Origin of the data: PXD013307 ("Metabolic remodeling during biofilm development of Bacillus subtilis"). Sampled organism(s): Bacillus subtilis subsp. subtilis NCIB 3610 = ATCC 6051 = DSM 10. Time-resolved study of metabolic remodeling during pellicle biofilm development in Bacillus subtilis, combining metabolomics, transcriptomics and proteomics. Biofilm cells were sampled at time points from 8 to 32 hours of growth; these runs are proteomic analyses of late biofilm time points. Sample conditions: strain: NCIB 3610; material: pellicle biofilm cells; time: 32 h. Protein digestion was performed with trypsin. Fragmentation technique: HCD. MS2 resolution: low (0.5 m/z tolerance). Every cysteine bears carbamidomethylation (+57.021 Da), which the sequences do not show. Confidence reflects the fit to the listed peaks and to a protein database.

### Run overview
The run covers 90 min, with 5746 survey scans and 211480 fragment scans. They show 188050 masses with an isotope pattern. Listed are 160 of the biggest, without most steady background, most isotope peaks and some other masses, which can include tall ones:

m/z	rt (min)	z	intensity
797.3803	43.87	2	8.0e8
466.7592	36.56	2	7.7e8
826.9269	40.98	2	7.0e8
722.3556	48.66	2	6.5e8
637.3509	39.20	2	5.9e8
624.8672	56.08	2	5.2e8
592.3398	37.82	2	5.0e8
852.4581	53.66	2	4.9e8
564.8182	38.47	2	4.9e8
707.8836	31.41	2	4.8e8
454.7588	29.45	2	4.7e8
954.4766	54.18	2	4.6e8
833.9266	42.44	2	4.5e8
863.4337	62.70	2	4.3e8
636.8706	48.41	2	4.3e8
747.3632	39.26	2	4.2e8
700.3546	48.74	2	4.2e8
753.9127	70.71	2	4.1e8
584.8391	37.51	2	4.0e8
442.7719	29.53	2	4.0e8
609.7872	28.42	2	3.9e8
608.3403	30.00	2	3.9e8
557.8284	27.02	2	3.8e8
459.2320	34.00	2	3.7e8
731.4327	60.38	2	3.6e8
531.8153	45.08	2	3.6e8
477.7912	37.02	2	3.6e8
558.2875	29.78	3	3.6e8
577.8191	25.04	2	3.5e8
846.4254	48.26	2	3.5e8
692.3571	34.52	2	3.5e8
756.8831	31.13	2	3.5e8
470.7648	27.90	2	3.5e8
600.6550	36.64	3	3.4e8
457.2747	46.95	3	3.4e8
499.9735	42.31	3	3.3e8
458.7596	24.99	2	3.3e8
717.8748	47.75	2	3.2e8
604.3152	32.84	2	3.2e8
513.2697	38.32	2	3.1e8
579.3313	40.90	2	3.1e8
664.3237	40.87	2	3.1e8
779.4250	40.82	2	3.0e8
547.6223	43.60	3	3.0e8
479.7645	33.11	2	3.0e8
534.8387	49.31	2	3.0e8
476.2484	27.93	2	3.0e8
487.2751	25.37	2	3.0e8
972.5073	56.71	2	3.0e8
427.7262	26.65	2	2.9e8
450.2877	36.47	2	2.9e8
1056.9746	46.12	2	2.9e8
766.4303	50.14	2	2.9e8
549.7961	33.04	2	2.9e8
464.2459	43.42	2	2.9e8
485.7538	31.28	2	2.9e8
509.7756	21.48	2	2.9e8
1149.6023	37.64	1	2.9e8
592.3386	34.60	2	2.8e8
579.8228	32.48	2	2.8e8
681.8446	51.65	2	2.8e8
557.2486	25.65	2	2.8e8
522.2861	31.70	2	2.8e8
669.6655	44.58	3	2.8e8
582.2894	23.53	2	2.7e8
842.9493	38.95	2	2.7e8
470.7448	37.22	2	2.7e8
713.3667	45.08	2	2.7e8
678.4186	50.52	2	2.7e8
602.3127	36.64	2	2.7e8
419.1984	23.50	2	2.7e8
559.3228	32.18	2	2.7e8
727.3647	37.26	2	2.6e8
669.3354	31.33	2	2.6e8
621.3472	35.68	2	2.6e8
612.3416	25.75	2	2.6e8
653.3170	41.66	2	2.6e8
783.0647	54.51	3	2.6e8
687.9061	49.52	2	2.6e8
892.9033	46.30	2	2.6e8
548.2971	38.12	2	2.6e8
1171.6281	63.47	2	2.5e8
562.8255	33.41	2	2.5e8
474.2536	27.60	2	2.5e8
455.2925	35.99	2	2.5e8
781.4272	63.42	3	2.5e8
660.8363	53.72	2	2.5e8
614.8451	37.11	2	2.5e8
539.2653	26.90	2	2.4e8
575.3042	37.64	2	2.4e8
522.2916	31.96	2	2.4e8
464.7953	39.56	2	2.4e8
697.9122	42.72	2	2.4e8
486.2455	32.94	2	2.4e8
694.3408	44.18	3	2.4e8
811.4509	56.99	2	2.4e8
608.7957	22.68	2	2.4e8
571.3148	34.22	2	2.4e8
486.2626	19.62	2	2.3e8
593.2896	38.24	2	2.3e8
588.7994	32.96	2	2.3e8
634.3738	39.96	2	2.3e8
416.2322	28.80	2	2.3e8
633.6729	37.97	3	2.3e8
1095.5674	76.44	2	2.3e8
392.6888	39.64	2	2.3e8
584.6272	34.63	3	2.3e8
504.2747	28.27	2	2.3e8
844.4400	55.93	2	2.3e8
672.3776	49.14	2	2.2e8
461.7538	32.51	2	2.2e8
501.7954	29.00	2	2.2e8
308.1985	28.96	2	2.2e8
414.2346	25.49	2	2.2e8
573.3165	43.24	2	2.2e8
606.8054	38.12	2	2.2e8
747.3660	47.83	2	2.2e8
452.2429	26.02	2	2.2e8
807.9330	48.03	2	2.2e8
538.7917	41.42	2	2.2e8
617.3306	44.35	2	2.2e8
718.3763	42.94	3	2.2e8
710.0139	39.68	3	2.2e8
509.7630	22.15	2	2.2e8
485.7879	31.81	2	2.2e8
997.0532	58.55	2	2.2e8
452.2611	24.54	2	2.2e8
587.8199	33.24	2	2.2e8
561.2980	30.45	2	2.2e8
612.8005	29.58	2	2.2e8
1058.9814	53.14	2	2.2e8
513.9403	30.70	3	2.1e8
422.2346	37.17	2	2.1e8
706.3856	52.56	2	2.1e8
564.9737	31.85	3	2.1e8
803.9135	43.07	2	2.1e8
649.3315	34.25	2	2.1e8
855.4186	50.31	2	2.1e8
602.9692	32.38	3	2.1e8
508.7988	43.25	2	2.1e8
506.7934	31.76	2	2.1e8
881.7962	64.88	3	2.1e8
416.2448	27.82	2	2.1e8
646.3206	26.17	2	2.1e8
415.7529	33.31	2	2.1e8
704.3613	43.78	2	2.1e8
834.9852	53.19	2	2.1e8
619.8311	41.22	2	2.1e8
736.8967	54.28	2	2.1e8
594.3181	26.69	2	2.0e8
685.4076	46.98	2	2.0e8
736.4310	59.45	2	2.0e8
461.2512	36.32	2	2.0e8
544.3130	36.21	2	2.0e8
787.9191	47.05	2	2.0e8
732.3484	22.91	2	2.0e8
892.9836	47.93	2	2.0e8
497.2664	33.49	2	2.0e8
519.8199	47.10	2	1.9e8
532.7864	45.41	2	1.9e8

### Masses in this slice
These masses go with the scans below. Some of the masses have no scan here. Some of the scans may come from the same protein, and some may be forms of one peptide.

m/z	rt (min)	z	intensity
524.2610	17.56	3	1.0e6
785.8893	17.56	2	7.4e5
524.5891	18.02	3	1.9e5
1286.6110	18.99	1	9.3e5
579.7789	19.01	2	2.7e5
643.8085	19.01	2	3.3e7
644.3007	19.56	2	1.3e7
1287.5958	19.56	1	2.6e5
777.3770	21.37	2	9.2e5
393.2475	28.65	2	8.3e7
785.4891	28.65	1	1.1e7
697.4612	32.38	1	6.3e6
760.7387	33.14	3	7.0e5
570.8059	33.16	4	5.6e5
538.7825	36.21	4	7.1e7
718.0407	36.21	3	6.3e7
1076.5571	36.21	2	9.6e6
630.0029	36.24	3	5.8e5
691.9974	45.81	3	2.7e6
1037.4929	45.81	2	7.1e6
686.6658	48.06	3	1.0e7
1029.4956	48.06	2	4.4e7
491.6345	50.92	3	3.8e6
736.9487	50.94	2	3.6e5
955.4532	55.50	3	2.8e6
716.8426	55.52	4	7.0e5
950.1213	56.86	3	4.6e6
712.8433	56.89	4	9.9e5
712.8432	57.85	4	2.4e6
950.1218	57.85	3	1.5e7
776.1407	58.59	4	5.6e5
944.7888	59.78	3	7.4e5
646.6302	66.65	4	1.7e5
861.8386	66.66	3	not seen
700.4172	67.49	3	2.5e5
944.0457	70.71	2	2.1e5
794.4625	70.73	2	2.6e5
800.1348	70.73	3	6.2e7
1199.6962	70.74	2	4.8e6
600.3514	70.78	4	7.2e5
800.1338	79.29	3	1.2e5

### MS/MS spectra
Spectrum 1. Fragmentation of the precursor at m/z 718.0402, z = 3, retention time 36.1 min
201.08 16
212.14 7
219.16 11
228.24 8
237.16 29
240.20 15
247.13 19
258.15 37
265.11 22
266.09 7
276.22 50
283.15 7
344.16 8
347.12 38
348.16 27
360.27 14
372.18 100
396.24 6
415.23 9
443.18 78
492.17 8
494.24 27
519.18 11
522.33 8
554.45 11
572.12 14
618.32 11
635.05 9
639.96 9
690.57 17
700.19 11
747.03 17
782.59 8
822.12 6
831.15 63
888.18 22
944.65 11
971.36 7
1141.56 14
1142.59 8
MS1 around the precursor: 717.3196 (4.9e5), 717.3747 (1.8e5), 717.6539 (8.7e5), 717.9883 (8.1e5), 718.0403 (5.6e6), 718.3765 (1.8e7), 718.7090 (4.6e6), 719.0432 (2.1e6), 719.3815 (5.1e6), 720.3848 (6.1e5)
Ions assigned: 237.16 -> a2; 247.13 -> b2-H2O; 258.15 -> y2-H2O; 265.11 -> b2; 276.22 -> y2; 360.27 -> b3-H2O; 443.18 -> y8^2+; 492.17 -> b4; 519.18 -> y5; 554.45 -> y16^3+; 618.32 -> y6; 635.05 -> b12^2+; 639.96 -> y12^2+; 690.57 -> y13^2+; 747.03 -> y14^2+; 782.59 -> y15^2+; 822.12 -> y16-H2O^2+; 831.15 -> y16^2+; 888.18 -> y17^2+; 944.65 -> y18^2+; 971.36 -> y9; 1141.56 -> y11; 1142.59 -> y11 M+1
Ranked matches:
- YTINPAITHGLSHEVGSVEK (prob. 99%)
Protein: Urease subunit alpha (ureC, P77837)

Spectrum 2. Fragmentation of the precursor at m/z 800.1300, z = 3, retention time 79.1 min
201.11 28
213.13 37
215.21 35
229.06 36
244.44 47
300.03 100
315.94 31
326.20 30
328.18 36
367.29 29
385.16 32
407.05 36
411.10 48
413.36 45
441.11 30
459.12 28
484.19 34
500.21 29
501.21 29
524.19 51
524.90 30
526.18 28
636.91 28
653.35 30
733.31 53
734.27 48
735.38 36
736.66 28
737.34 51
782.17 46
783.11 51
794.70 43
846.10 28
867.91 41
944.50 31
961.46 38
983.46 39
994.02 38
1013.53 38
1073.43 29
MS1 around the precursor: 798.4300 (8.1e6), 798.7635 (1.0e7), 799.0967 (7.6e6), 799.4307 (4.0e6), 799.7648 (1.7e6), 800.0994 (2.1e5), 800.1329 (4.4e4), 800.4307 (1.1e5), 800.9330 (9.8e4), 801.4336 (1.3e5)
Ions assigned: 300.03 -> b3; 413.36 -> b4; 737.34 -> b13^2+ or y13^2+; 794.70 -> y14^2+; 944.50 -> y16^2+; 994.02 -> y17^2+
Ranked matches:
- LADLVLWDPVFFGVKPELVLK (prob. 90%)
Protein: Urease subunit alpha (ureC, P77837)

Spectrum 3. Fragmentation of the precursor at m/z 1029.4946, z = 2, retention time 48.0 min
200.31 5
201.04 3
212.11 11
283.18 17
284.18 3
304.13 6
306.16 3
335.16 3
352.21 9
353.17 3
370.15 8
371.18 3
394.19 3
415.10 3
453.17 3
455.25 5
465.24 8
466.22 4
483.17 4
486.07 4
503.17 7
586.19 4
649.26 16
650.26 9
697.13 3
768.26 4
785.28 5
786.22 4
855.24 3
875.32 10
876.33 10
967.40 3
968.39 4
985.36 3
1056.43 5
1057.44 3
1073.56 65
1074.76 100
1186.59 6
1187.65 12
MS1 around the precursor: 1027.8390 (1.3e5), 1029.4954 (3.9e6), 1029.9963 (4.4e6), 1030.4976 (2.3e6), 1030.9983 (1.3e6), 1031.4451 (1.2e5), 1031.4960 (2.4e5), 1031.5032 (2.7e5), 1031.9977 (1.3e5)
Ions assigned: 306.16 -> y2; 370.15 -> b4-H2O; 453.17 -> y3; 486.07 -> b5-NH3; 503.17 -> b5; 649.26 -> y5; 697.13 -> b7-NH3; 768.26 -> b8-NH3; 785.28 -> b8; 855.24 -> b9-NH3; 875.32 -> y7; 967.40 -> b10-H2O; 968.39 -> b10-NH3; 985.36 -> b10; 1056.43 -> y9-NH3; 1057.44 -> y9-NH3 M+1; 1073.56 -> y9; 1186.59 -> y10
Ranked matches:
- AQMGDPNASIPTPEPVFMR (prob. 99%)
Protein: Urease subunit alpha (ureC, P77837)

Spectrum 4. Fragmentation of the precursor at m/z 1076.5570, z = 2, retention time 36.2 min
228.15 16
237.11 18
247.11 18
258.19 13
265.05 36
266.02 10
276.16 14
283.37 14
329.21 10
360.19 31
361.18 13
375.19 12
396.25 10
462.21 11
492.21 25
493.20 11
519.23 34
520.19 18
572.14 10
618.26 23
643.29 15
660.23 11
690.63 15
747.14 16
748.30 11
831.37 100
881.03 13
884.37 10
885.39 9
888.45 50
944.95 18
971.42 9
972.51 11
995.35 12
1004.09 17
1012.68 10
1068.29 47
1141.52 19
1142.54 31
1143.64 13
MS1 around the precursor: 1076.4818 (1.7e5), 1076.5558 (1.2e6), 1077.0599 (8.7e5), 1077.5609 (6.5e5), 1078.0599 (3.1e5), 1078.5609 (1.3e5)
The same neutral mass as scan 1, in a different charge state and at about the same time. The peaks in common include scan 1's y2, y5, y6, y9, y11, y16^2+, y17^2+ and y18^2+.
Ions assigned: 237.11 -> a2; 247.11 -> b2-H2O; 265.05 -> b2; 276.16 -> y2; 360.19 -> b3-H2O; 375.19 -> y3; 462.21 -> y4; 492.21 -> b4; 493.20 -> b4 M+1; 519.23 -> y5; 572.14 -> b5-NH3; 618.26 -> y6; 643.29 -> b6-NH3; 660.23 -> b6; 747.14 -> y14^2+ or y7; 831.37 -> y16^2+; 884.37 -> y8; 888.45 -> y17^2+; 944.95 -> y18^2+; 971.42 -> y9; 1141.52 -> y11
Ranked matches:
- YTINPAITHGLSHEVGSVEK (prob. 99%)
Protein: Urease subunit alpha (ureC, P77837)

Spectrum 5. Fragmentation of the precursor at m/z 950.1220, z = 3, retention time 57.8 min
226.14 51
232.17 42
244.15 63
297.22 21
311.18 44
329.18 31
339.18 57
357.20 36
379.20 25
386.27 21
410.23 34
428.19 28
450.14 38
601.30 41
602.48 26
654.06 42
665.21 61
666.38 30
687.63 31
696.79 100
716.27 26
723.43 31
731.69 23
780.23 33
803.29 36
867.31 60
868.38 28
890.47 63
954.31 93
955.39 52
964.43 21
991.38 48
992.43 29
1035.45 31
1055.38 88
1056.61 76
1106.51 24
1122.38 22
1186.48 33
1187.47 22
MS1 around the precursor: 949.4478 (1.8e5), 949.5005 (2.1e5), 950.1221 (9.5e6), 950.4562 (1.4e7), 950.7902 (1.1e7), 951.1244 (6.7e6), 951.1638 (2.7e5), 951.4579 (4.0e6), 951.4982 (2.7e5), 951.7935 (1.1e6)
Ions assigned: 232.17 -> y2; 244.15 -> b3; 339.18 -> b4-H2O; 357.20 -> b4; 379.20 -> y3; 410.23 -> b5-H2O; 428.19 -> b5; 450.14 -> y4; 665.21 -> y6; 666.38 -> y6 M+1; 696.79 -> b14^2+; 731.69 -> b15^2+; 780.23 -> y7; 867.31 -> y8; 868.38 -> y8 M+1; 954.31 -> y9; 955.39 -> y9 M+1; 991.38 -> b20^2+; 1035.45 -> b21^2+; 1055.38 -> y10; 1106.51 -> b11; 1186.48 -> y11; 1187.47 -> y11 M+1
Ranked matches:
- AATIAAEDILHDIGAISMTSSDSQAM(+15.99)GR (prob. 99%)
Protein: Urease subunit alpha (ureC, P77837)

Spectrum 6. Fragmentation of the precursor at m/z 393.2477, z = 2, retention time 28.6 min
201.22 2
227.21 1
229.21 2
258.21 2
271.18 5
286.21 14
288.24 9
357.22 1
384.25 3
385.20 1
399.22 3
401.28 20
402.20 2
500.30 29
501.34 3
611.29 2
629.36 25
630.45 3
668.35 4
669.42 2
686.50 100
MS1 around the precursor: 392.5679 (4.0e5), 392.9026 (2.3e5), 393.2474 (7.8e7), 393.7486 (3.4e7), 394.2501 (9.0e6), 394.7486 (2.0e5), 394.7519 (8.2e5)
Ions assigned: 258.21 -> a3; 271.18 -> y2-NH3; 286.21 -> b3; 288.24 -> y2; 385.20 -> b4; 401.28 -> y3; 402.20 -> y3 M+1; 500.30 -> y4; 501.34 -> y4 M+1; 629.36 -> y5; 630.45 -> y5 M+1; 668.35 -> y6-H2O; 686.50 -> y6
Ranked matches:
- VGEVIIR (prob. 99%)
Protein: Urease subunit alpha (ureC, P77837)

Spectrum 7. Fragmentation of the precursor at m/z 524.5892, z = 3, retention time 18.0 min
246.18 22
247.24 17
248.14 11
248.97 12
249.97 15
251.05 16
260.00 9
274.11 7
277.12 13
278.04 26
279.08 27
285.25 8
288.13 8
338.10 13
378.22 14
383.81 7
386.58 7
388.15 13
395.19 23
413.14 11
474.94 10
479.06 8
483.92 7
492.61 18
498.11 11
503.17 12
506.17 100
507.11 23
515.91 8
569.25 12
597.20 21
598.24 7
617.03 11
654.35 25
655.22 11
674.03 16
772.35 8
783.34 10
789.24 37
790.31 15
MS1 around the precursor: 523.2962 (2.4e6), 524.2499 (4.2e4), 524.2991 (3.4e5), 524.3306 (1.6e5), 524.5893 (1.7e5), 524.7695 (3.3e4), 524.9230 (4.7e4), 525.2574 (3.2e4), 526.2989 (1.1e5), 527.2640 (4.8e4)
Ions assigned: 274.11 -> y2; 285.25 -> b2; 388.15 -> y3; 395.19 -> y7^2+ or b4-H2O; 413.14 -> b4; 479.06 -> y9-H2O^2+; 503.17 -> y4; 597.20 -> b6; 598.24 -> b6 M+1; 617.03 -> y5; 654.35 -> b7; 655.22 -> b7 M+1; 772.35 -> y7-NH3; 783.34 -> b8; 789.24 -> y7; 790.31 -> y7 M+1
Ranked matches:
- QRGALAGEN(+0.98)GNDNVR (prob. 95%)
Protein: Urease subunit alpha (ureC, P77837)

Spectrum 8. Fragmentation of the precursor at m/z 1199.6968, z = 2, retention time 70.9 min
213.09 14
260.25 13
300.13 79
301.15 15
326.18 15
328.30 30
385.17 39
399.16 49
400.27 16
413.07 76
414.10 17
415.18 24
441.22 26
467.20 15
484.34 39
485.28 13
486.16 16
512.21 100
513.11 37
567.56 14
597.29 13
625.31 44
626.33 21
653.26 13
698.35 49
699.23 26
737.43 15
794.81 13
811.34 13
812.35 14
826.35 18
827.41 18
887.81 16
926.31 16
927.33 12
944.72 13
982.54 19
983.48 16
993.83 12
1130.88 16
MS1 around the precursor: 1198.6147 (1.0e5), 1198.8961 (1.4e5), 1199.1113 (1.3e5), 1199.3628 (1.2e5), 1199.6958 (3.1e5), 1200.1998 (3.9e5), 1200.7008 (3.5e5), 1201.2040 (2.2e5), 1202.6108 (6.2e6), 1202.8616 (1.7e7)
Ions assigned: 260.25 -> y2; 300.13 -> b3; 385.17 -> a4; 413.07 -> b4; 414.10 -> b4 M+1; 512.21 -> b5; 513.11 -> b5 M+1; 597.29 -> a6; 625.31 -> b6; 626.33 -> b6 M+1; 698.35 -> y6; 699.23 -> y6 M+1; 811.34 -> b7; 826.35 -> y7; 926.31 -> b8; 982.54 -> y9
Ranked matches:
- LADLVLWDPVFFGVKPELVLK (prob. 99%)
Protein: Urease subunit alpha (ureC, P77837)

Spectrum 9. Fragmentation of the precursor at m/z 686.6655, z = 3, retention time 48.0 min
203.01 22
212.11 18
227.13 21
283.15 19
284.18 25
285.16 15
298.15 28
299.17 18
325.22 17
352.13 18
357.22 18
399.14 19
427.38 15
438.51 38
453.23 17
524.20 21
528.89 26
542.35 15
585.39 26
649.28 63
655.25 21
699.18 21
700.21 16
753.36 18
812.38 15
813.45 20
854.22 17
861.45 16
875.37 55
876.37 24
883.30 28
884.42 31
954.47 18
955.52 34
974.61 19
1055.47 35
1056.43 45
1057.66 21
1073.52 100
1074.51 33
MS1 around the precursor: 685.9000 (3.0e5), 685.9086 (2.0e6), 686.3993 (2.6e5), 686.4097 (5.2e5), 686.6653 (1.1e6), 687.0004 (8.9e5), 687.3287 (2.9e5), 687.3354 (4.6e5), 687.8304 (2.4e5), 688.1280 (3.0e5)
The same neutral mass as scan 3, at another charge and at about the same time. Shared peaks include scan 3's y3, y5, y7 and y9.
Ions assigned: 227.13 -> y3^2+; 325.22 -> y5^2+; 438.51 -> y7^2+; 453.23 -> y3; 649.28 -> y5; 854.22 -> b9-H2O; 875.37 -> y7; 876.37 -> y7 M+1; 1073.52 -> y9; 1074.51 -> y9 M+1
Ranked matches:
- AQMGDPNASIPTPEPVFMR (prob. 60%)
Protein: Urease subunit alpha (ureC, P77837), if the peptide is right

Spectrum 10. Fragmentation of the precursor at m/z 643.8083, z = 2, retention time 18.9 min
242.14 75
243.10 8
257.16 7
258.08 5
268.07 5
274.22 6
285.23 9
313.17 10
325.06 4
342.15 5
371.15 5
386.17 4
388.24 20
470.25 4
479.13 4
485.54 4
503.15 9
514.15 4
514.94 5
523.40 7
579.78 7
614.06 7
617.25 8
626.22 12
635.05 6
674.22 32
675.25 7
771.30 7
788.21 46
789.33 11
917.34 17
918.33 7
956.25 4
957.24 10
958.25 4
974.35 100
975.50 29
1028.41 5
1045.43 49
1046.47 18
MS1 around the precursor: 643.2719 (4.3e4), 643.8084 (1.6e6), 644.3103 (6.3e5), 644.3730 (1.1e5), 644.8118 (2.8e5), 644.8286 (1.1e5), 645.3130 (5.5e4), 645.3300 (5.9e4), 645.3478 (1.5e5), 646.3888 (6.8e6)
Relative to scan 7, the neutral mass is about 285.14 Da lighter. Recurring here: scan 7's y2, y3, y4 and y5.
Ions assigned: 242.14 -> b3; 257.16 -> y2-NH3; 274.22 -> y2; 285.23 -> a4; 313.17 -> b4; 342.15 -> a5; 371.15 -> y3-NH3; 388.24 -> y3; 503.15 -> y4; 523.40 -> y10^2+; 579.78 -> y11^2+; 617.25 -> y5; 674.22 -> y6; 675.25 -> y6 M+1; 771.30 -> y7-NH3; 788.21 -> y7; 789.33 -> y7 M+1; 917.34 -> y8; 918.33 -> y8 M+1; 974.35 -> y9; 975.50 -> y9 M+1; 1028.41 -> y10-NH3; 1045.43 -> y10; 1046.47 -> y10 M+1
Ranked matches:
- GALAGENGNDNVR (prob. 99%)
Protein: Urease subunit alpha (ureC, P77837)

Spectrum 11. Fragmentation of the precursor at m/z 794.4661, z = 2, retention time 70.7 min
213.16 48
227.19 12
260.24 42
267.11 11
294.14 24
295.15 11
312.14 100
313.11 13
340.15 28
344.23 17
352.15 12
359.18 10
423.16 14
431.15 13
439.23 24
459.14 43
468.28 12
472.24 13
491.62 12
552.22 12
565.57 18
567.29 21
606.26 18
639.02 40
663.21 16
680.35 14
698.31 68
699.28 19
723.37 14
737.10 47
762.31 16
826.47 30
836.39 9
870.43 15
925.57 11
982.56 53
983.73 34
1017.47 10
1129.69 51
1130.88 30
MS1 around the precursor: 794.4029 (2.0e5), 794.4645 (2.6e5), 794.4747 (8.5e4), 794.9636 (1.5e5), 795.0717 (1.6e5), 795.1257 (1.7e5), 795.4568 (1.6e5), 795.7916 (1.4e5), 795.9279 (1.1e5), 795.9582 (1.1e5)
Compared with scan 8, this peptide measures about 810.46 Da lighter. The two peak together, so the shorter may have broken off the longer in the ion source. Shared peaks include that scan's y2, y6, y7 and y9.
Ions assigned: 213.16 -> b2; 260.24 -> y2; 294.14 -> b3-H2O; 312.14 -> b3; 359.18 -> y3; 431.15 -> a4; 459.14 -> b4; 472.24 -> y4; 565.57 -> y10^2+; 606.26 -> b5; 639.02 -> y11^2+; 663.21 -> b6; 680.35 -> y6-H2O; 698.31 -> y6; 699.28 -> y6 M+1; 737.10 -> y13^2+; 762.31 -> b7; 826.47 -> y7; 925.57 -> y8; 982.56 -> y9; 983.73 -> y9 M+1; 1129.69 -> y10; 1130.88 -> y10 M+1
Ranked matches:
- DPVFFGVKPELVLK (prob. 99%)
Protein: Urease subunit alpha (ureC, P77837)

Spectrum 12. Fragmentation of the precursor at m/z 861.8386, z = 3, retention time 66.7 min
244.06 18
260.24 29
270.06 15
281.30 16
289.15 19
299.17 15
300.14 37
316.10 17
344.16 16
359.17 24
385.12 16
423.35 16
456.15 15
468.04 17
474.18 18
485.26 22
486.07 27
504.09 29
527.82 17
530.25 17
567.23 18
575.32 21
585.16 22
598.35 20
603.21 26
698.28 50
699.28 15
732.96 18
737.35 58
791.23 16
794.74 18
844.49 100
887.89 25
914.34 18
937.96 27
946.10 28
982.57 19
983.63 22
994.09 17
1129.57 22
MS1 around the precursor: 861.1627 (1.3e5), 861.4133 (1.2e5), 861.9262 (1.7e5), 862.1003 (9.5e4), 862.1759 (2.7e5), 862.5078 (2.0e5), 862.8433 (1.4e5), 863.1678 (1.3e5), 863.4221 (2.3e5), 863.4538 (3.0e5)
Relative to scan 8, this peptide measures about 185.11 Da heavier. The peaks in common include scan 8's y2, y6 and y9. Shifted by that mass: scan 8's b3 to 485.26 (b5 here), b4 to 598.35 (b6 here).
Ions assigned: 260.24 -> y2; 299.17 -> b3; 300.14 -> b6^2+; 359.17 -> y3; 485.26 -> b5; 530.25 -> y14^3+; 598.35 -> b6; 698.28 -> y6; 699.28 -> y6 M+1; 737.35 -> y13^2+; 794.74 -> y14^2+; 887.89 -> y15^2+; 982.57 -> y9; 1129.57 -> y10
Ranked matches:
- GKLADLVLWDPVFFGVKPELVLK (prob. 99%)
Protein: Urease subunit alpha (ureC, P77837)

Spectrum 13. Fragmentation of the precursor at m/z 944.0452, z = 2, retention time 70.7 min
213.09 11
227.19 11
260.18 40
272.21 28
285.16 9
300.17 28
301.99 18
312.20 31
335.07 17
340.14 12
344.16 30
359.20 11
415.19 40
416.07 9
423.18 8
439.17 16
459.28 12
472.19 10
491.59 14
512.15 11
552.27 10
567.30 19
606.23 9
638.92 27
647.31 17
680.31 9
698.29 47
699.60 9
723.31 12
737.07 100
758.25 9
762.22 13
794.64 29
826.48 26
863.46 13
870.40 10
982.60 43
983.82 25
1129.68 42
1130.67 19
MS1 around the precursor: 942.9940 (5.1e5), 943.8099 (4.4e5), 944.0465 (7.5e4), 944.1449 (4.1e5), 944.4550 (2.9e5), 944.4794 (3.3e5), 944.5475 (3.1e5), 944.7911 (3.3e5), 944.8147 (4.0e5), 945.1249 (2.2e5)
Compared with scan 11, the neutral mass is about 299.16 Da heavier. The two peak together, so the shorter may have broken off the longer in the ion source. The peaks in common include scan 11's y2, y3, y6, y7, y9, y10, y11^2+ and y13^2+. Moved by the same mass: scan 11's b2 to 512.15 (b4 here), b4 to 758.25 (b6 here).
Ions assigned: 260.18 -> y2; 272.21 -> a2; 300.17 -> b2; 359.20 -> y3; 415.19 -> b3; 416.07 -> b3 M+1; 512.15 -> b4; 638.92 -> y11^2+; 698.29 -> y6; 737.07 -> y13^2+; 758.25 -> b6; 794.64 -> y14^2+; 826.48 -> y7; 982.60 -> y9; 1129.68 -> y10; 1130.67 -> y10 M+1
Ranked matches:
- LWDPVFFGVKPELVLK (prob. 99%)
Protein: Urease subunit alpha (ureC, P77837)

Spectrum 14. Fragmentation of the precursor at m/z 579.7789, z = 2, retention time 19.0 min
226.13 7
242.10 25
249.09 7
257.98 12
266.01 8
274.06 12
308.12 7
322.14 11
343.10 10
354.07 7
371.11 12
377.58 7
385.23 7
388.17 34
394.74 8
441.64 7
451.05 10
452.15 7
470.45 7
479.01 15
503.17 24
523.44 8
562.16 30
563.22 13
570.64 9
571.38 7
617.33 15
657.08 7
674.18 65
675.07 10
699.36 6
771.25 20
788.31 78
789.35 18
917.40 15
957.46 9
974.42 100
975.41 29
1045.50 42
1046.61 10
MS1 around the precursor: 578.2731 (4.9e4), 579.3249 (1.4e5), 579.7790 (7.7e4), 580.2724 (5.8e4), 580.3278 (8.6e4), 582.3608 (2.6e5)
Relative to scan 10, this peptide measures about 128.06 Da lighter. The two peak together, so the shorter may have broken off the longer in the ion source. Shared peaks include scan 10's y4, y5, y6, y7, y8, y9, y10 and y10^2+.
Ions assigned: 242.10 -> b3; 274.06 -> y2; 343.10 -> a4; 354.07 -> b4-NH3; 371.11 -> b4; 388.17 -> y3; 394.74 -> y7^2+; 503.17 -> y4; 523.44 -> y10^2+; 570.64 -> precursor-H2O^2+; 617.33 -> y5; 674.18 -> y6; 675.07 -> y6 M+1; 771.25 -> b8; 788.31 -> y7; 789.35 -> y7 M+1; 917.40 -> y8; 974.42 -> y9; 975.41 -> y9 M+1; 1045.50 -> y10; 1046.61 -> y10 M+1
Ranked matches:
- LAGENGNDNVR (prob. 99%)
Protein: Urease subunit alpha (ureC, P77837)

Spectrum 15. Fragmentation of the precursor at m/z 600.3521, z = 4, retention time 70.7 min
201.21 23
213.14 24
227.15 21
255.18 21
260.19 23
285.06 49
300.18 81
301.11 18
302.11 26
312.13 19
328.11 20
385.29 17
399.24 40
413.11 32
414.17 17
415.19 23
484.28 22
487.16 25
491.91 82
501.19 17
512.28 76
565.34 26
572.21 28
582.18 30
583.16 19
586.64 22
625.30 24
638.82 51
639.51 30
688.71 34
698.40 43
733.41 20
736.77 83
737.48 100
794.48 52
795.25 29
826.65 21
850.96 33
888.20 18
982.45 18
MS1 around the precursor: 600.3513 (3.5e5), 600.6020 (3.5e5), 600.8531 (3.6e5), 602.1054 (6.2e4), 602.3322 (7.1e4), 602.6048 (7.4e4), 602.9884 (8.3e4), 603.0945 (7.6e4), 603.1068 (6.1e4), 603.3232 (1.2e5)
Same neutral mass as scan 8, at another charge and at about the same time. Recurring here: that scan's b3, b4, b5, b6, y2, y6, y7 and y9.
Ions assigned: 260.19 -> y2; 300.18 -> b3; 413.11 -> b4; 484.28 -> a5; 491.91 -> y13^3+ or y9^2+; 512.28 -> b5; 565.34 -> y10^2+; 625.30 -> b6; 638.82 -> y11^2+; 688.71 -> y12^2+; 698.40 -> y6; 736.77 -> y13^2+; 794.48 -> y14^2+; 826.65 -> y7; 850.96 -> b15^2+; 982.45 -> y9
Ranked matches:
- LADLVLWDPVFFGVKPELVLK (prob. 99%)
Protein: Urease subunit alpha (ureC, P77837)

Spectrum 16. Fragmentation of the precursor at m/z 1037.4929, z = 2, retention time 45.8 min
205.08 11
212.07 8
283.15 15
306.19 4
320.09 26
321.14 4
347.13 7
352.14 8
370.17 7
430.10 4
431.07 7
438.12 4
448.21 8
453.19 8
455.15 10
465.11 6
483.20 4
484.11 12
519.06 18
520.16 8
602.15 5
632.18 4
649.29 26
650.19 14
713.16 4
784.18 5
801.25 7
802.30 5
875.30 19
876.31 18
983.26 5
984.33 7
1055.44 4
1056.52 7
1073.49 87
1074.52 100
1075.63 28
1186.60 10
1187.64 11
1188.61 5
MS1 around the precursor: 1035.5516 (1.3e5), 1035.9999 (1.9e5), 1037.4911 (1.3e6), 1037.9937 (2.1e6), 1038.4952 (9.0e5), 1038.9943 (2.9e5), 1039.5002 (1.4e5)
Against scan 3, this peptide measures about 16.00 Da heavier. Recurring here: that scan's y2, y3, y5, y7, y9 and y10. Moved by the same mass: that scan's b5 to 519.06, b8 to 801.25.
Ions assigned: 306.19 -> y2; 347.13 -> b3; 453.19 -> y3; 519.06 -> b5; 520.16 -> b5 M+1; 632.18 -> y5-NH3; 649.29 -> y5; 650.19 -> y5 M+1; 713.16 -> b7-NH3; 784.18 -> b8-NH3; 801.25 -> b8; 875.30 -> y7; 983.26 -> b10-H2O; 984.33 -> b10-NH3; 1055.44 -> y9-H2O; 1056.52 -> y9-NH3; 1073.49 -> y9; 1186.60 -> y10
Ranked matches:
- AQM(+15.99)GDPNASIPTPEPVFMR (prob. 99%)
Protein: Urease subunit alpha (ureC, P77837)

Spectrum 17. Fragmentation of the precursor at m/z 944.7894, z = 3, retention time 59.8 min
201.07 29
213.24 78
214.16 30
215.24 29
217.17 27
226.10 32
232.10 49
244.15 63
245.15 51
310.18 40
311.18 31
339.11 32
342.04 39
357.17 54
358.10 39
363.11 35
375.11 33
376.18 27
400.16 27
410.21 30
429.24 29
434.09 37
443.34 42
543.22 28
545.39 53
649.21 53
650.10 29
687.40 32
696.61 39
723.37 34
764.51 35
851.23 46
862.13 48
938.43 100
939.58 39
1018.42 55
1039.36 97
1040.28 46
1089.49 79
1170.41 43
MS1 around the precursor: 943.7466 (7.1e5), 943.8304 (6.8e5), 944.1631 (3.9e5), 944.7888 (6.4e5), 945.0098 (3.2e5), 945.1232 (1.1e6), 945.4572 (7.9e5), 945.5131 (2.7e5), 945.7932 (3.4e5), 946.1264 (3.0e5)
Against scan 5, the neutral mass is about 16.00 Da lighter. The peaks in common include scan 5's b3, b4, b14^2+ and y2. Moved by the same mass: that scan's y3 to 363.11, y4 to 434.09, y6 to 649.21, y8 to 851.23, y9 to 938.43.
Ions assigned: 226.10 -> b3-H2O; 232.10 -> y2; 244.15 -> b3; 339.11 -> b4-H2O; 357.17 -> b4; 363.11 -> y3; 400.16 -> a5; 410.21 -> b5-H2O; 434.09 -> y4; 649.21 -> y6; 650.10 -> y6 M+1; 696.61 -> b14^2+; 851.23 -> y8; 938.43 -> y9; 939.58 -> y9 M+1; 1039.36 -> y10; 1040.28 -> y10 M+1; 1170.41 -> y11
Ranked matches:
- AATIAAEDILHDIGAISMTSSDSQAMGR (prob. 90%)
Protein: Urease subunit alpha (ureC, P77837)

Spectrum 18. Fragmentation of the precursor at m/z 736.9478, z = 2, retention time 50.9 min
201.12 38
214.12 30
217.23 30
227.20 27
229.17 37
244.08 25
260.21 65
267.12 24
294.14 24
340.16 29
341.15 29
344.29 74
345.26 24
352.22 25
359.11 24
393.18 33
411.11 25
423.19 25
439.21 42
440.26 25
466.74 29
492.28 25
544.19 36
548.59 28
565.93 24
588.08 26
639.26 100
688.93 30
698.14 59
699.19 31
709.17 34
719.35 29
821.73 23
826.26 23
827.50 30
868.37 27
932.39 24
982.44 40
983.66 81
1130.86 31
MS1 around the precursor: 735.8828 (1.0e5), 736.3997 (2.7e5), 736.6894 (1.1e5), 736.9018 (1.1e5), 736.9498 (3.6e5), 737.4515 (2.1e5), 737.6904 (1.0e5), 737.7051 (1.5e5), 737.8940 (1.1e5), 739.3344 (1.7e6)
Compared with scan 11, this peptide measures about 115.04 Da lighter. Recurring here: that scan's y2, y3, y6, y9 and y11^2+. Shifted by that mass: that scan's b4 to 344.29 (b3 here).
Ions assigned: 260.21 -> y2; 344.29 -> b3; 359.11 -> y3; 492.28 -> y9^2+ or b9-H2O^2+; 639.26 -> y11^2+; 698.14 -> y6; 699.19 -> y6 M+1; 982.44 -> y9
Ranked matches:
- PVFFGVKPELVLK (prob. 98%)
Protein: Urease subunit alpha (ureC, P77837)

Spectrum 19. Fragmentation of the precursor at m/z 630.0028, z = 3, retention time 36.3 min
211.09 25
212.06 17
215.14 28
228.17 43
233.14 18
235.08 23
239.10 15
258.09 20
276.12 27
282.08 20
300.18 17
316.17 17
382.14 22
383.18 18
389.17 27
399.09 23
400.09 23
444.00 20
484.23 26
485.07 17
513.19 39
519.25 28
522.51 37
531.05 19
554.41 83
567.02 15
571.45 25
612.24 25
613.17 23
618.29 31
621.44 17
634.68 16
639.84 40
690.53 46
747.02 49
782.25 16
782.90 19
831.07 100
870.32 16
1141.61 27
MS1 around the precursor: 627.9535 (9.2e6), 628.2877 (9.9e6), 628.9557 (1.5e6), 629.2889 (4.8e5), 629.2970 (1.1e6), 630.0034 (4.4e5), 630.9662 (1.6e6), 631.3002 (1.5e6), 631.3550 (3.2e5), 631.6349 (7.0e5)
Relative to scan 1, this peptide measures about 264.11 Da lighter. The two peak together, so the shorter may have broken off the longer in the ion source. The peaks in common include scan 1's y5, y6, y12^2+, y13^2+, y14^2+, y15^2+, y16^2+ and y16^3+. Shifted by that mass: scan 1's b4 to 228.17 (b2 here).
Ions assigned: 211.09 -> b2-NH3; 228.17 -> b2; 258.09 -> y2-H2O; 276.12 -> y2; 519.25 -> y5; 554.41 -> y16^3+; 571.45 -> y11^2+ or b11^2+; 618.29 -> y6; 639.84 -> y12^2+; 690.53 -> y13^2+; 747.02 -> y14^2+; 782.90 -> y15^2+; 831.07 -> y16^2+; 1141.61 -> b11 or y11
Ranked matches:
- INPAITHGLSHEVGSVEK (prob. 99%)
Protein: Urease subunit alpha (ureC, P77837)

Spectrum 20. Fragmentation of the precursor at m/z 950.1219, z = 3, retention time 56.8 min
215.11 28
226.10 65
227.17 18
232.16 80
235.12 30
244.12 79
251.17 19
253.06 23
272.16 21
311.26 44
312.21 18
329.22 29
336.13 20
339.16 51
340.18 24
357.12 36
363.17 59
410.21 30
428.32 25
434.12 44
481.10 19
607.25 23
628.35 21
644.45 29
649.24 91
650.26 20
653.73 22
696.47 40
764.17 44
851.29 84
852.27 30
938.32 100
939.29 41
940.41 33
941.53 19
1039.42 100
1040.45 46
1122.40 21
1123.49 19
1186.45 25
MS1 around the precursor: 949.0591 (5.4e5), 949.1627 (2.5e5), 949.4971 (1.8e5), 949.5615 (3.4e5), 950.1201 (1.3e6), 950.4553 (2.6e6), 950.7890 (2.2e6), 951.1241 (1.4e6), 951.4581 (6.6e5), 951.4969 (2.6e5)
The same precursor as scan 5. A modification may sit on another residue here, which would move the fragments between the two sites. The peaks in common include that scan's b3, b4, b5, b14^2+, y2 and y11.
Ions assigned: 215.11 -> y2-NH3; 226.10 -> b3-H2O; 232.16 -> y2; 244.12 -> b3; 329.22 -> a4; 339.16 -> b4-H2O; 357.12 -> b4; 363.17 -> y3; 410.21 -> b5-H2O; 428.32 -> b5; 434.12 -> y4; 628.35 -> b7; 649.24 -> y6; 650.26 -> y6 M+1; 696.47 -> b14^2+; 764.17 -> y7; 851.29 -> y8; 852.27 -> y8 M+1; 938.32 -> y9; 939.29 -> y9 M+1; 1039.42 -> y10; 1040.45 -> y10 M+1; 1186.45 -> y11
Ranked matches:
- AATIAAEDILHDIGAISM(+15.99)TSSDSQAMGR (prob. 99%)
Protein: Urease subunit alpha (ureC, P77837)

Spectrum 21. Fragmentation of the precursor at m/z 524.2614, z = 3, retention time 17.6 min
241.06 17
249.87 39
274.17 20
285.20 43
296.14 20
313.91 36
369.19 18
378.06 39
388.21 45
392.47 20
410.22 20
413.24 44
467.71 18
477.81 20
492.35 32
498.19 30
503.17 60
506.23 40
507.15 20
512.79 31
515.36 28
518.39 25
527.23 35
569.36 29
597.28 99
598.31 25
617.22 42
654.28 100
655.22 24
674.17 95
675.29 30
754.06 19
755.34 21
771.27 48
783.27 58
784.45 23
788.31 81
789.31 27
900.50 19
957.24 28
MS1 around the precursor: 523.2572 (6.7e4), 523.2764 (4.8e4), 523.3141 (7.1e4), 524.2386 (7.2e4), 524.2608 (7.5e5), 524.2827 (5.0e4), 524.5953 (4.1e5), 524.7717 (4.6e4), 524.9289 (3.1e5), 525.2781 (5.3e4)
Compared with scan 7, this peptide measures about 0.98 Da lighter. Recurring here: scan 7's b4, b6, b7, b8, y2, y3, y4 and y5.
Ions assigned: 274.17 -> y2; 285.20 -> b2; 388.21 -> y3; 392.47 -> b8^2+; 413.24 -> b4; 477.81 -> b10^2+; 503.17 -> y4; 518.39 -> precursor-H2O^3+; 597.28 -> b6; 598.31 -> b6 M+1; 617.22 -> y5; 654.28 -> b7; 655.22 -> b7 M+1; 674.17 -> y6; 675.29 -> y6 M+1; 783.27 -> b8; 784.45 -> b8 M+1; 788.31 -> y7; 789.31 -> y7 M+1
Ranked matches:
- QRGALAGENGNDNVR (prob. 99%)
Protein: Urease subunit alpha (ureC, P77837)

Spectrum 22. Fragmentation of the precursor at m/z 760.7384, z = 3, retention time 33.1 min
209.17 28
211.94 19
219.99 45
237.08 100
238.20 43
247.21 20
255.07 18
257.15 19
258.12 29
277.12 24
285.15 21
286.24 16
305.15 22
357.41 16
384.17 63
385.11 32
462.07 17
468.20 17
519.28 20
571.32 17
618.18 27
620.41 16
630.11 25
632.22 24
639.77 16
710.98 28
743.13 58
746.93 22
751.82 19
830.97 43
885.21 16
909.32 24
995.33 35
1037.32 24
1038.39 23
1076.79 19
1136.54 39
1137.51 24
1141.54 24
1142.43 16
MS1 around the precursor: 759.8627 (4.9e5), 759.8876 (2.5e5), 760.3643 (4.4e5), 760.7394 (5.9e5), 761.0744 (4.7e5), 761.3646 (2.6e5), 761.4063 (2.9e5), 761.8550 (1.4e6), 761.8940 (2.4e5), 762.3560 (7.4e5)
Against scan 4, this peptide measures about 128.09 Da heavier. Shared peaks include scan 4's y4, y5, y6, y11 and y16^2+. Shifted by that mass: that scan's b4 to 620.41 (b5 here).
Ions assigned: 462.07 -> y4; 519.28 -> y5; 571.32 -> y11^2+; 618.18 -> y6; 620.41 -> b5; 630.11 -> y18^3+ or b18-H2O^3+; 639.77 -> y12^2+; 746.93 -> y14^2+; 830.97 -> y16^2+; 995.33 -> y19^2+; 1076.79 -> y20^2+; 1141.54 -> y11; 1142.43 -> y11 M+1
Ranked matches:
- KYTINPAITHGLSHEVGSVEK (prob. 90%)
Protein: Urease subunit alpha (ureC, P77837)

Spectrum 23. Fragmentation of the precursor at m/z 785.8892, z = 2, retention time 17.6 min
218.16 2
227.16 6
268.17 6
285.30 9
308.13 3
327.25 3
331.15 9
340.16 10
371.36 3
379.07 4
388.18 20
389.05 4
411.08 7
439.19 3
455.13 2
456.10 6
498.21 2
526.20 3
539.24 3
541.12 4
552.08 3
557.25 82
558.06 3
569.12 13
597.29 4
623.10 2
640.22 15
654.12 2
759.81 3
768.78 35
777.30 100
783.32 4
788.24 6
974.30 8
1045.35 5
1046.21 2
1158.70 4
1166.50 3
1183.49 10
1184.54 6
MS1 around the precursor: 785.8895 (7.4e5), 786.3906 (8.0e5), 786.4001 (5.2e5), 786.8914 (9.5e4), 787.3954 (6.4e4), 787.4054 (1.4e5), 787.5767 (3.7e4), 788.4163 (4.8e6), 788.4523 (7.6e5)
Same neutral mass as scan 21, at another charge and at about the same time. Recurring here: that scan's b6, b8, y3 and y7.
Ions assigned: 268.17 -> b2-NH3; 388.18 -> y3; 389.05 -> y3 M+1; 498.21 -> a5; 526.20 -> b5; 597.29 -> b6; 640.22 -> b13-H2O^2+; 777.30 -> precursor-H2O^2+; 783.32 -> b8; 788.24 -> y7; 974.30 -> y9; 1045.35 -> y10; 1046.21 -> y10 M+1; 1166.50 -> b12-NH3; 1183.49 -> b12; 1184.54 -> b12 M+1
Ranked matches:
- QRGALAGENGNDNVR (prob. 99%)
Protein: Urease subunit alpha (ureC, P77837)

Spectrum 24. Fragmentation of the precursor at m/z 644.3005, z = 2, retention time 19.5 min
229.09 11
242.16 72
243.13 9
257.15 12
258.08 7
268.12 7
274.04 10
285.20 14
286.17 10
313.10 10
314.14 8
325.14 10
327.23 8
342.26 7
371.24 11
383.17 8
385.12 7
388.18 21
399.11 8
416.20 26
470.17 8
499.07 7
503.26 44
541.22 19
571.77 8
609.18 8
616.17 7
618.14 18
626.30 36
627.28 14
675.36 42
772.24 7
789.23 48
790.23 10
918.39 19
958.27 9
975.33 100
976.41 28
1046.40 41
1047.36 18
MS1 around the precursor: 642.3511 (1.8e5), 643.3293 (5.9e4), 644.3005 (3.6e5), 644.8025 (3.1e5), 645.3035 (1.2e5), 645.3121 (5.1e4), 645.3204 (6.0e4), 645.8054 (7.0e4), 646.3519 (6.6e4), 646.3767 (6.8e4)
Against scan 10, the neutral mass is about 0.98 Da heavier. The peaks in common include that scan's b3, b4, y2, y3 and y4.
Ions assigned: 242.16 -> b3; 257.15 -> y2-NH3; 274.04 -> y2; 285.20 -> a4; 313.10 -> b4; 342.26 -> a5; 371.24 -> y3-NH3; 388.18 -> y3; 499.07 -> b6; 503.26 -> y4; 618.14 -> y5; 675.36 -> y6; 772.24 -> y7-NH3; 789.23 -> y7; 790.23 -> y7 M+1; 918.39 -> y8; 958.27 -> y9-NH3; 975.33 -> y9; 976.41 -> y9 M+1; 1046.40 -> y10; 1047.36 -> y10 M+1
Ranked matches:
- GALAGENGN(+0.98)DNVR (prob. 95%)
Protein: Urease subunit alpha (ureC, P77837)

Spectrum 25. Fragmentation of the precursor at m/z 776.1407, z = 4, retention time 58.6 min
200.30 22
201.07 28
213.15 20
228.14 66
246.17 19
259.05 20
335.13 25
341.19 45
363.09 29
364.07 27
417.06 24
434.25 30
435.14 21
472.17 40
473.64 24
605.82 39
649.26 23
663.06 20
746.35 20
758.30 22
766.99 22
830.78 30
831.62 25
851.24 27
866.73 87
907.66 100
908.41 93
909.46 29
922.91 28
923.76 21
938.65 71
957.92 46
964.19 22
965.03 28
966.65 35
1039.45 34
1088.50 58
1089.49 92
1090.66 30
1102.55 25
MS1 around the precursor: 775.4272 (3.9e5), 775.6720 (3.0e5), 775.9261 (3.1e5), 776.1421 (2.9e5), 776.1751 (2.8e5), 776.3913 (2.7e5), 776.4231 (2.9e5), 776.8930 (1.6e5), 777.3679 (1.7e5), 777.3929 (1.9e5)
Compared with scan 17, this peptide measures about 269.19 Da heavier. Shared peaks include scan 17's y3, y4, y6, y8, y9 and y10. Shifted by that mass, divided by the ion's charge: scan 17's b14^2+ to 830.78 (b16^2+ here).
Ions assigned: 341.19 -> b3; 363.09 -> y3; 434.25 -> y4; 649.26 -> y6; 746.35 -> y7-H2O or b14^2+; 830.78 -> b16^2+; 851.24 -> y8; 866.73 -> b17^2+; 922.91 -> b18^2+; 938.65 -> y9; 966.65 -> b19^2+; 1039.45 -> y10
Ranked matches:
- IRAATIAAEDILHDIGAISMTSSDSQAMGR (prob. 90%)
Protein: Urease subunit alpha (ureC, P77837)

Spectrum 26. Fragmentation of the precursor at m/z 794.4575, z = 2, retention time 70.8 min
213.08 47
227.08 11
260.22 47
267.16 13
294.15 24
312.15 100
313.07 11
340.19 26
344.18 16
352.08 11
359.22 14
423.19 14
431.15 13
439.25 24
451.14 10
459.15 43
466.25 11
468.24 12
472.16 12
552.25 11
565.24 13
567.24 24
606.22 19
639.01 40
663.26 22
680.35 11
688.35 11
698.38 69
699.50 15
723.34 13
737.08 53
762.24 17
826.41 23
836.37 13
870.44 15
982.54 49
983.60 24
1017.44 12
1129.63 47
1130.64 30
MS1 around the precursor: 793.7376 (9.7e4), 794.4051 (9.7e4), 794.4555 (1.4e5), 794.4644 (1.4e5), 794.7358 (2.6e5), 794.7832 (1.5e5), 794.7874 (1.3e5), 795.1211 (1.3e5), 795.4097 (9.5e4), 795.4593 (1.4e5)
The same precursor as scan 11 and at about the same time. Recurring here: scan 11's y4, y6, y7, y9, y10, y10^2+, y11^2+ and y13^2+.
Ions assigned: 213.08 -> b2; 260.22 -> y2; 294.15 -> b3-H2O; 312.15 -> b3; 359.22 -> y3; 431.15 -> a4; 459.15 -> b4; 472.16 -> y4; 565.24 -> y10^2+; 606.22 -> b5; 639.01 -> y11^2+; 663.26 -> b6; 680.35 -> y6-H2O; 688.35 -> y12^2+; 698.38 -> y6; 699.50 -> y6 M+1; 737.08 -> y13^2+; 762.24 -> b7; 826.41 -> y7; 982.54 -> y9; 983.60 -> y9 M+1; 1129.63 -> y10; 1130.64 -> y10 M+1
Ranked matches:
- DPVFFGVKPELVLK (prob. 90%)
Protein: Urease subunit alpha (ureC, P77837)

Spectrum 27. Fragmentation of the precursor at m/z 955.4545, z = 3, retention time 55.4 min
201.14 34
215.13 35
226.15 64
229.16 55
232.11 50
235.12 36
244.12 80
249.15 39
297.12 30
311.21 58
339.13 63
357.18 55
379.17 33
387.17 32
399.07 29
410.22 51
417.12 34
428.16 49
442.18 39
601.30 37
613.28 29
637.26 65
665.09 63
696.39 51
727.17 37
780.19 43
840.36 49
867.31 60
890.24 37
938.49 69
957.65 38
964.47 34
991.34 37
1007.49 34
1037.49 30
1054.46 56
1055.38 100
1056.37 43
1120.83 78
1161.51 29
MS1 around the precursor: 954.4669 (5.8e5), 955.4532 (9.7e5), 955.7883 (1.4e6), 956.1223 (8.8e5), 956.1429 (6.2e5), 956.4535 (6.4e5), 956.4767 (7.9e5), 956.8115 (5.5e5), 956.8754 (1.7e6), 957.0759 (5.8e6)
Compared with scan 5, this peptide measures about 16.00 Da heavier. Shared peaks include that scan's b4, b5, b14^2+, y2, y3, y7, y8 and y10.
Ions assigned: 232.11 -> y2; 244.12 -> b3; 339.13 -> b4-H2O; 357.18 -> b4; 379.17 -> y3; 410.22 -> b5-H2O; 428.16 -> b5; 696.39 -> b14^2+; 780.19 -> y7; 867.31 -> y8; 1037.49 -> y10-H2O; 1055.38 -> y10; 1056.37 -> y10 M+1
Ranked matches:
- AATIAAEDILHDIGAISM(+15.99)TSSDSQAM(+15.99)GR (prob. 90%)
Protein: Urease subunit alpha (ureC, P77837)

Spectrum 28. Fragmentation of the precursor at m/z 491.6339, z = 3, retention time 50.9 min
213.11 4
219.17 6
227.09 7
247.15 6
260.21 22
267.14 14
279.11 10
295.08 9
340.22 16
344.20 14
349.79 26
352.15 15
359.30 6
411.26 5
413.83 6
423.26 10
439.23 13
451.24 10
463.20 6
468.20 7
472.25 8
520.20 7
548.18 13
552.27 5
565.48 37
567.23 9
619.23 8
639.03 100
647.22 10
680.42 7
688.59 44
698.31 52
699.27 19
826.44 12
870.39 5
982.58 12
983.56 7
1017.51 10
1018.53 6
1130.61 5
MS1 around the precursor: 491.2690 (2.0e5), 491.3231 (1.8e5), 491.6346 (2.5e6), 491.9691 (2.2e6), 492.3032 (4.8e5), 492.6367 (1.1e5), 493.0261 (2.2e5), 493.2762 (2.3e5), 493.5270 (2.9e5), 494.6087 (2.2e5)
The same neutral mass as scan 18, in a different charge state and at about the same time. The peaks in common include that scan's b3, y2, y3, y6, y9 and y11^2+.
Ions assigned: 260.21 -> y2; 344.20 -> b3; 349.79 -> y6^2+; 359.30 -> y3; 413.83 -> y7^2+; 472.25 -> y4; 520.20 -> a5; 548.18 -> b5; 565.48 -> y10^2+; 639.03 -> y11^2+; 647.22 -> b6; 688.59 -> y12^2+; 698.31 -> y6; 699.27 -> y6 M+1; 826.44 -> y7; 982.58 -> y9; 983.56 -> y9 M+1
Ranked matches:
- PVFFGVKPELVLK (prob. 99%)
Protein: Urease subunit alpha (ureC, P77837)

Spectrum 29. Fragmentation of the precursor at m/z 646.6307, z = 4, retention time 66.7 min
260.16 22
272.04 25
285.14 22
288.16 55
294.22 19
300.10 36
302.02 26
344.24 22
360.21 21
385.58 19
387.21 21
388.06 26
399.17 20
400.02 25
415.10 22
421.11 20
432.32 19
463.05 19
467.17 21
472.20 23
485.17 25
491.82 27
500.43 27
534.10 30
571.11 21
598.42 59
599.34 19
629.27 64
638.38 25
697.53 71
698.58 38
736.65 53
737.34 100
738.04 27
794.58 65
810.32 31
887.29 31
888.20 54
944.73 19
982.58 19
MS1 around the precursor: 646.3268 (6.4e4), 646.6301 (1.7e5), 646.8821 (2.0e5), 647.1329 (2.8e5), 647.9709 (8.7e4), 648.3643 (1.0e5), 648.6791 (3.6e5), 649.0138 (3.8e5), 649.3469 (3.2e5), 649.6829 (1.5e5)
The same neutral mass as scan 12, in a different charge state and at about the same time. The peaks in common include scan 12's b5, b6, b6^2+, y2, y9, y13^2+ and y14^2+.
Ions assigned: 260.16 -> y2; 300.10 -> b6^2+; 467.17 -> b5-H2O; 472.20 -> y4; 485.17 -> b5; 491.82 -> y13^3+ or y9^2+; 598.42 -> b6; 599.34 -> b6 M+1; 697.53 -> b7; 737.34 -> y13^2+; 794.58 -> y14^2+; 810.32 -> b8; 887.29 -> y15^2+; 982.58 -> y9
Ranked matches:
- GKLADLVLWDPVFFGVKPELVLK (prob. 99%)
Protein: Urease subunit alpha (ureC, P77837)

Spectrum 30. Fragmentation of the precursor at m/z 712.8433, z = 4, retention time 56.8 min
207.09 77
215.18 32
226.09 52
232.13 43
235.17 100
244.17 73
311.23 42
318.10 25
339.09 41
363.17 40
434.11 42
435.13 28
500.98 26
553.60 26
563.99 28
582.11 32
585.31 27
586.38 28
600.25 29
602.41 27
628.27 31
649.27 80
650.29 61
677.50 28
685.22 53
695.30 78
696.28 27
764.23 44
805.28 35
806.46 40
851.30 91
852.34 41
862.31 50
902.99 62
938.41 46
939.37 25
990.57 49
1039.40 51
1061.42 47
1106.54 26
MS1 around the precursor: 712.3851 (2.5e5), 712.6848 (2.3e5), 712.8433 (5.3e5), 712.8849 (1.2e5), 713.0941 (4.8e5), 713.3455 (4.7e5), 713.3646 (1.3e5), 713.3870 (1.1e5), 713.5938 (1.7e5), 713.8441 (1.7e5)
Same neutral mass as scan 5, at another charge. A modification may sit on another residue here, which would move the fragments between the two sites. Recurring here: that scan's b3, b11 and y2.
Ions assigned: 226.09 -> b3-H2O; 232.13 -> y2; 244.17 -> b3; 363.17 -> y3; 434.11 -> y4; 553.60 -> b11^2+; 600.25 -> a7; 602.41 -> b12-H2O^2+; 628.27 -> b7; 649.27 -> y6; 764.23 -> y7; 851.30 -> y8; 852.34 -> y8 M+1; 902.99 -> y26^3+; 938.41 -> y9; 939.37 -> y9 M+1; 990.57 -> b20-H2O^2+; 1039.40 -> y10; 1106.54 -> b11
Ranked matches:
- AATIAAEDILHDIGAISM(+15.99)TSSDSQAMGR (prob. 90%)
Protein: Urease subunit alpha (ureC, P77837)

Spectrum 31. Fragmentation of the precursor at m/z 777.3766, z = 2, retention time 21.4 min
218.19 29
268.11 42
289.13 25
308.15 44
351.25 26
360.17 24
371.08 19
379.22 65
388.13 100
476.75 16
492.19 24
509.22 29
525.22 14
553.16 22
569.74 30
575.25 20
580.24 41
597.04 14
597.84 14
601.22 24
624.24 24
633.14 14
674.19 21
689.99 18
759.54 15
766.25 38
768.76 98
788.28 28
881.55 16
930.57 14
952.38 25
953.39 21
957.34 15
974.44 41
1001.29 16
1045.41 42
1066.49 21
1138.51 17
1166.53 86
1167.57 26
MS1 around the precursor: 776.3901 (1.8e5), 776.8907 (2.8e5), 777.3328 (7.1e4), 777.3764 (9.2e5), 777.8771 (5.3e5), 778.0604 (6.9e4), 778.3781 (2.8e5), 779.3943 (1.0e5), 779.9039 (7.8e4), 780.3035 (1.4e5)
Against scan 21, this peptide measures about 17.02 Da lighter. The peaks in common include scan 21's y3, y6 and y7. Shifted by that mass: scan 21's b2 to 268.11, b6 to 580.24, b8 to 766.25.
Ions assigned: 268.11 -> b2; 308.15 -> b3-NH3; 371.08 -> y3-NH3; 388.13 -> y3; 492.19 -> b5-NH3; 509.22 -> b5; 580.24 -> b6; 674.19 -> y6; 766.25 -> b8; 768.76 -> precursor-H2O^2+; 788.28 -> y7; 957.34 -> y9-NH3; 974.44 -> y9; 1045.41 -> y10; 1166.53 -> b12; 1167.57 -> b12 M+1
Ranked matches:
- (-17.03)-QRGALAGENGNDNVR (prob. 99%)
Protein: Urease subunit alpha (ureC, P77837)

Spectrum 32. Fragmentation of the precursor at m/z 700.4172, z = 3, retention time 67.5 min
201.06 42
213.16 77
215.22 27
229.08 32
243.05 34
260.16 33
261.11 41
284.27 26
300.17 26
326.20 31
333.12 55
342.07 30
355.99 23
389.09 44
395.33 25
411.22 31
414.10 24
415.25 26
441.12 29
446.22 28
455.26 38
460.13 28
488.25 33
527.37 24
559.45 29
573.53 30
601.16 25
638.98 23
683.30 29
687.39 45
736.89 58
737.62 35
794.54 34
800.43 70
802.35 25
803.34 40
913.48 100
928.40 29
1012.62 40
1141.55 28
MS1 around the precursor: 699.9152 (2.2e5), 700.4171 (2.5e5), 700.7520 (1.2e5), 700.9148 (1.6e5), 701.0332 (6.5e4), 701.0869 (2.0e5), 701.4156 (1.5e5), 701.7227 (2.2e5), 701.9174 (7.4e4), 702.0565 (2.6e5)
Compared with scan 13, this peptide measures about 212.15 Da heavier. The peaks in common include scan 13's y2, y11^2+, y13^2+ and y14^2+.
Ions assigned: 213.16 -> b2; 260.16 -> y2; 326.20 -> b3; 414.10 -> y7^2+; 559.45 -> b9^2+; 601.16 -> y5; 638.98 -> y11^2+; 736.89 -> y13^2+; 794.54 -> y14^2+
Ranked matches:
- LVLWDPVFFGVKPELVLK (prob. 85%)
Protein: Urease subunit alpha (ureC, P77837)

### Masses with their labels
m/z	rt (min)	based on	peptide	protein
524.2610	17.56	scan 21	QRGALAGENGNDNVR	ureC
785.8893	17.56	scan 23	QRGALAGENGNDNVR	ureC
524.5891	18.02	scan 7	QRGALAGEN(+0.98)GNDNVR	ureC
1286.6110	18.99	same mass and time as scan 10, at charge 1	GALAGENGNDNVR	ureC
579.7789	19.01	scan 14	LAGENGNDNVR	ureC
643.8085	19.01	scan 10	GALAGENGNDNVR	ureC
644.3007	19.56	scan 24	GALAGENGN(+0.98)DNVR	ureC
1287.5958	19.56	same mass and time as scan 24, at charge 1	GALAGENGN(+0.98)DNVR	ureC
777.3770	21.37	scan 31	(-17.03)-QRGALAGENGNDNVR	ureC
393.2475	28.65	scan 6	VGEVIIR	ureC
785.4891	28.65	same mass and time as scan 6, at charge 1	VGEVIIR	ureC
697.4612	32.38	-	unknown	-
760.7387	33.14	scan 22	KYTINPAITHGLSHEVGSVEK	ureC
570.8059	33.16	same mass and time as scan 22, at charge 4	KYTINPAITHGLSHEVGSVEK	ureC
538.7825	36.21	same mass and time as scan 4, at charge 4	YTINPAITHGLSHEVGSVEK	ureC
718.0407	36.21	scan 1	YTINPAITHGLSHEVGSVEK	ureC
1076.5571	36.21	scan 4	YTINPAITHGLSHEVGSVEK	ureC
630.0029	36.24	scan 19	INPAITHGLSHEVGSVEK	ureC
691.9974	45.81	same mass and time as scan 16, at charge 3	AQM(+15.99)GDPNASIPTPEPVFMR	ureC
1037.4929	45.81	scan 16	AQM(+15.99)GDPNASIPTPEPVFMR	ureC
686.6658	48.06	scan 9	AQMGDPNASIPTPEPVFMR (uncertain)	ureC, if the peptide is right
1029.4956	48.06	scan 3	AQMGDPNASIPTPEPVFMR	ureC
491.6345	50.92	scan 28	PVFFGVKPELVLK	ureC
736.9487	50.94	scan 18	PVFFGVKPELVLK	ureC
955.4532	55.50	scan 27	AATIAAEDILHDIGAISM(+15.99)TSSDSQAM(+15.99)GR	ureC
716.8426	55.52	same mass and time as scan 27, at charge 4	AATIAAEDILHDIGAISM(+15.99)TSSDSQAM(+15.99)GR	ureC
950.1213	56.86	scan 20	AATIAAEDILHDIGAISM(+15.99)TSSDSQAMGR	ureC
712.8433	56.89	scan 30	AATIAAEDILHDIGAISM(+15.99)TSSDSQAMGR	ureC
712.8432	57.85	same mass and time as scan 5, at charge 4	AATIAAEDILHDIGAISMTSSDSQAM(+15.99)GR	ureC
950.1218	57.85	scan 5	AATIAAEDILHDIGAISMTSSDSQAM(+15.99)GR	ureC
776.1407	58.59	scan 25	IRAATIAAEDILHDIGAISMTSSDSQAMGR	ureC
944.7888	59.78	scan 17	AATIAAEDILHDIGAISMTSSDSQAMGR	ureC
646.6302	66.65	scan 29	GKLADLVLWDPVFFGVKPELVLK	ureC
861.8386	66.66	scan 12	GKLADLVLWDPVFFGVKPELVLK	ureC
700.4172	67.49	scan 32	LVLWDPVFFGVKPELVLK	ureC
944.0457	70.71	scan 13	LWDPVFFGVKPELVLK	ureC
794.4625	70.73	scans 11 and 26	DPVFFGVKPELVLK	ureC
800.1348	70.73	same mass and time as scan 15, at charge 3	LADLVLWDPVFFGVKPELVLK	ureC
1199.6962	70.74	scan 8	LADLVLWDPVFFGVKPELVLK	ureC
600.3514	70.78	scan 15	LADLVLWDPVFFGVKPELVLK	ureC
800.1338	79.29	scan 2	LADLVLWDPVFFGVKPELVLK	ureC

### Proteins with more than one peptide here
- Scans 1, 2, 3, 4, 5, 6, 7, 8, 10, 11, 12, 13, 14, 15, 16, 17, 18, 19, 20, 21, 22, 23, 24, 25, 26, 27, 28, 29, 30, 31 and 32: 16 peptides of Urease subunit alpha (ureC, P77837). These scans cover residues 340-376, 387-401, 408-451 and 458-476 of its 569 residues. Scan 9 may belong here too.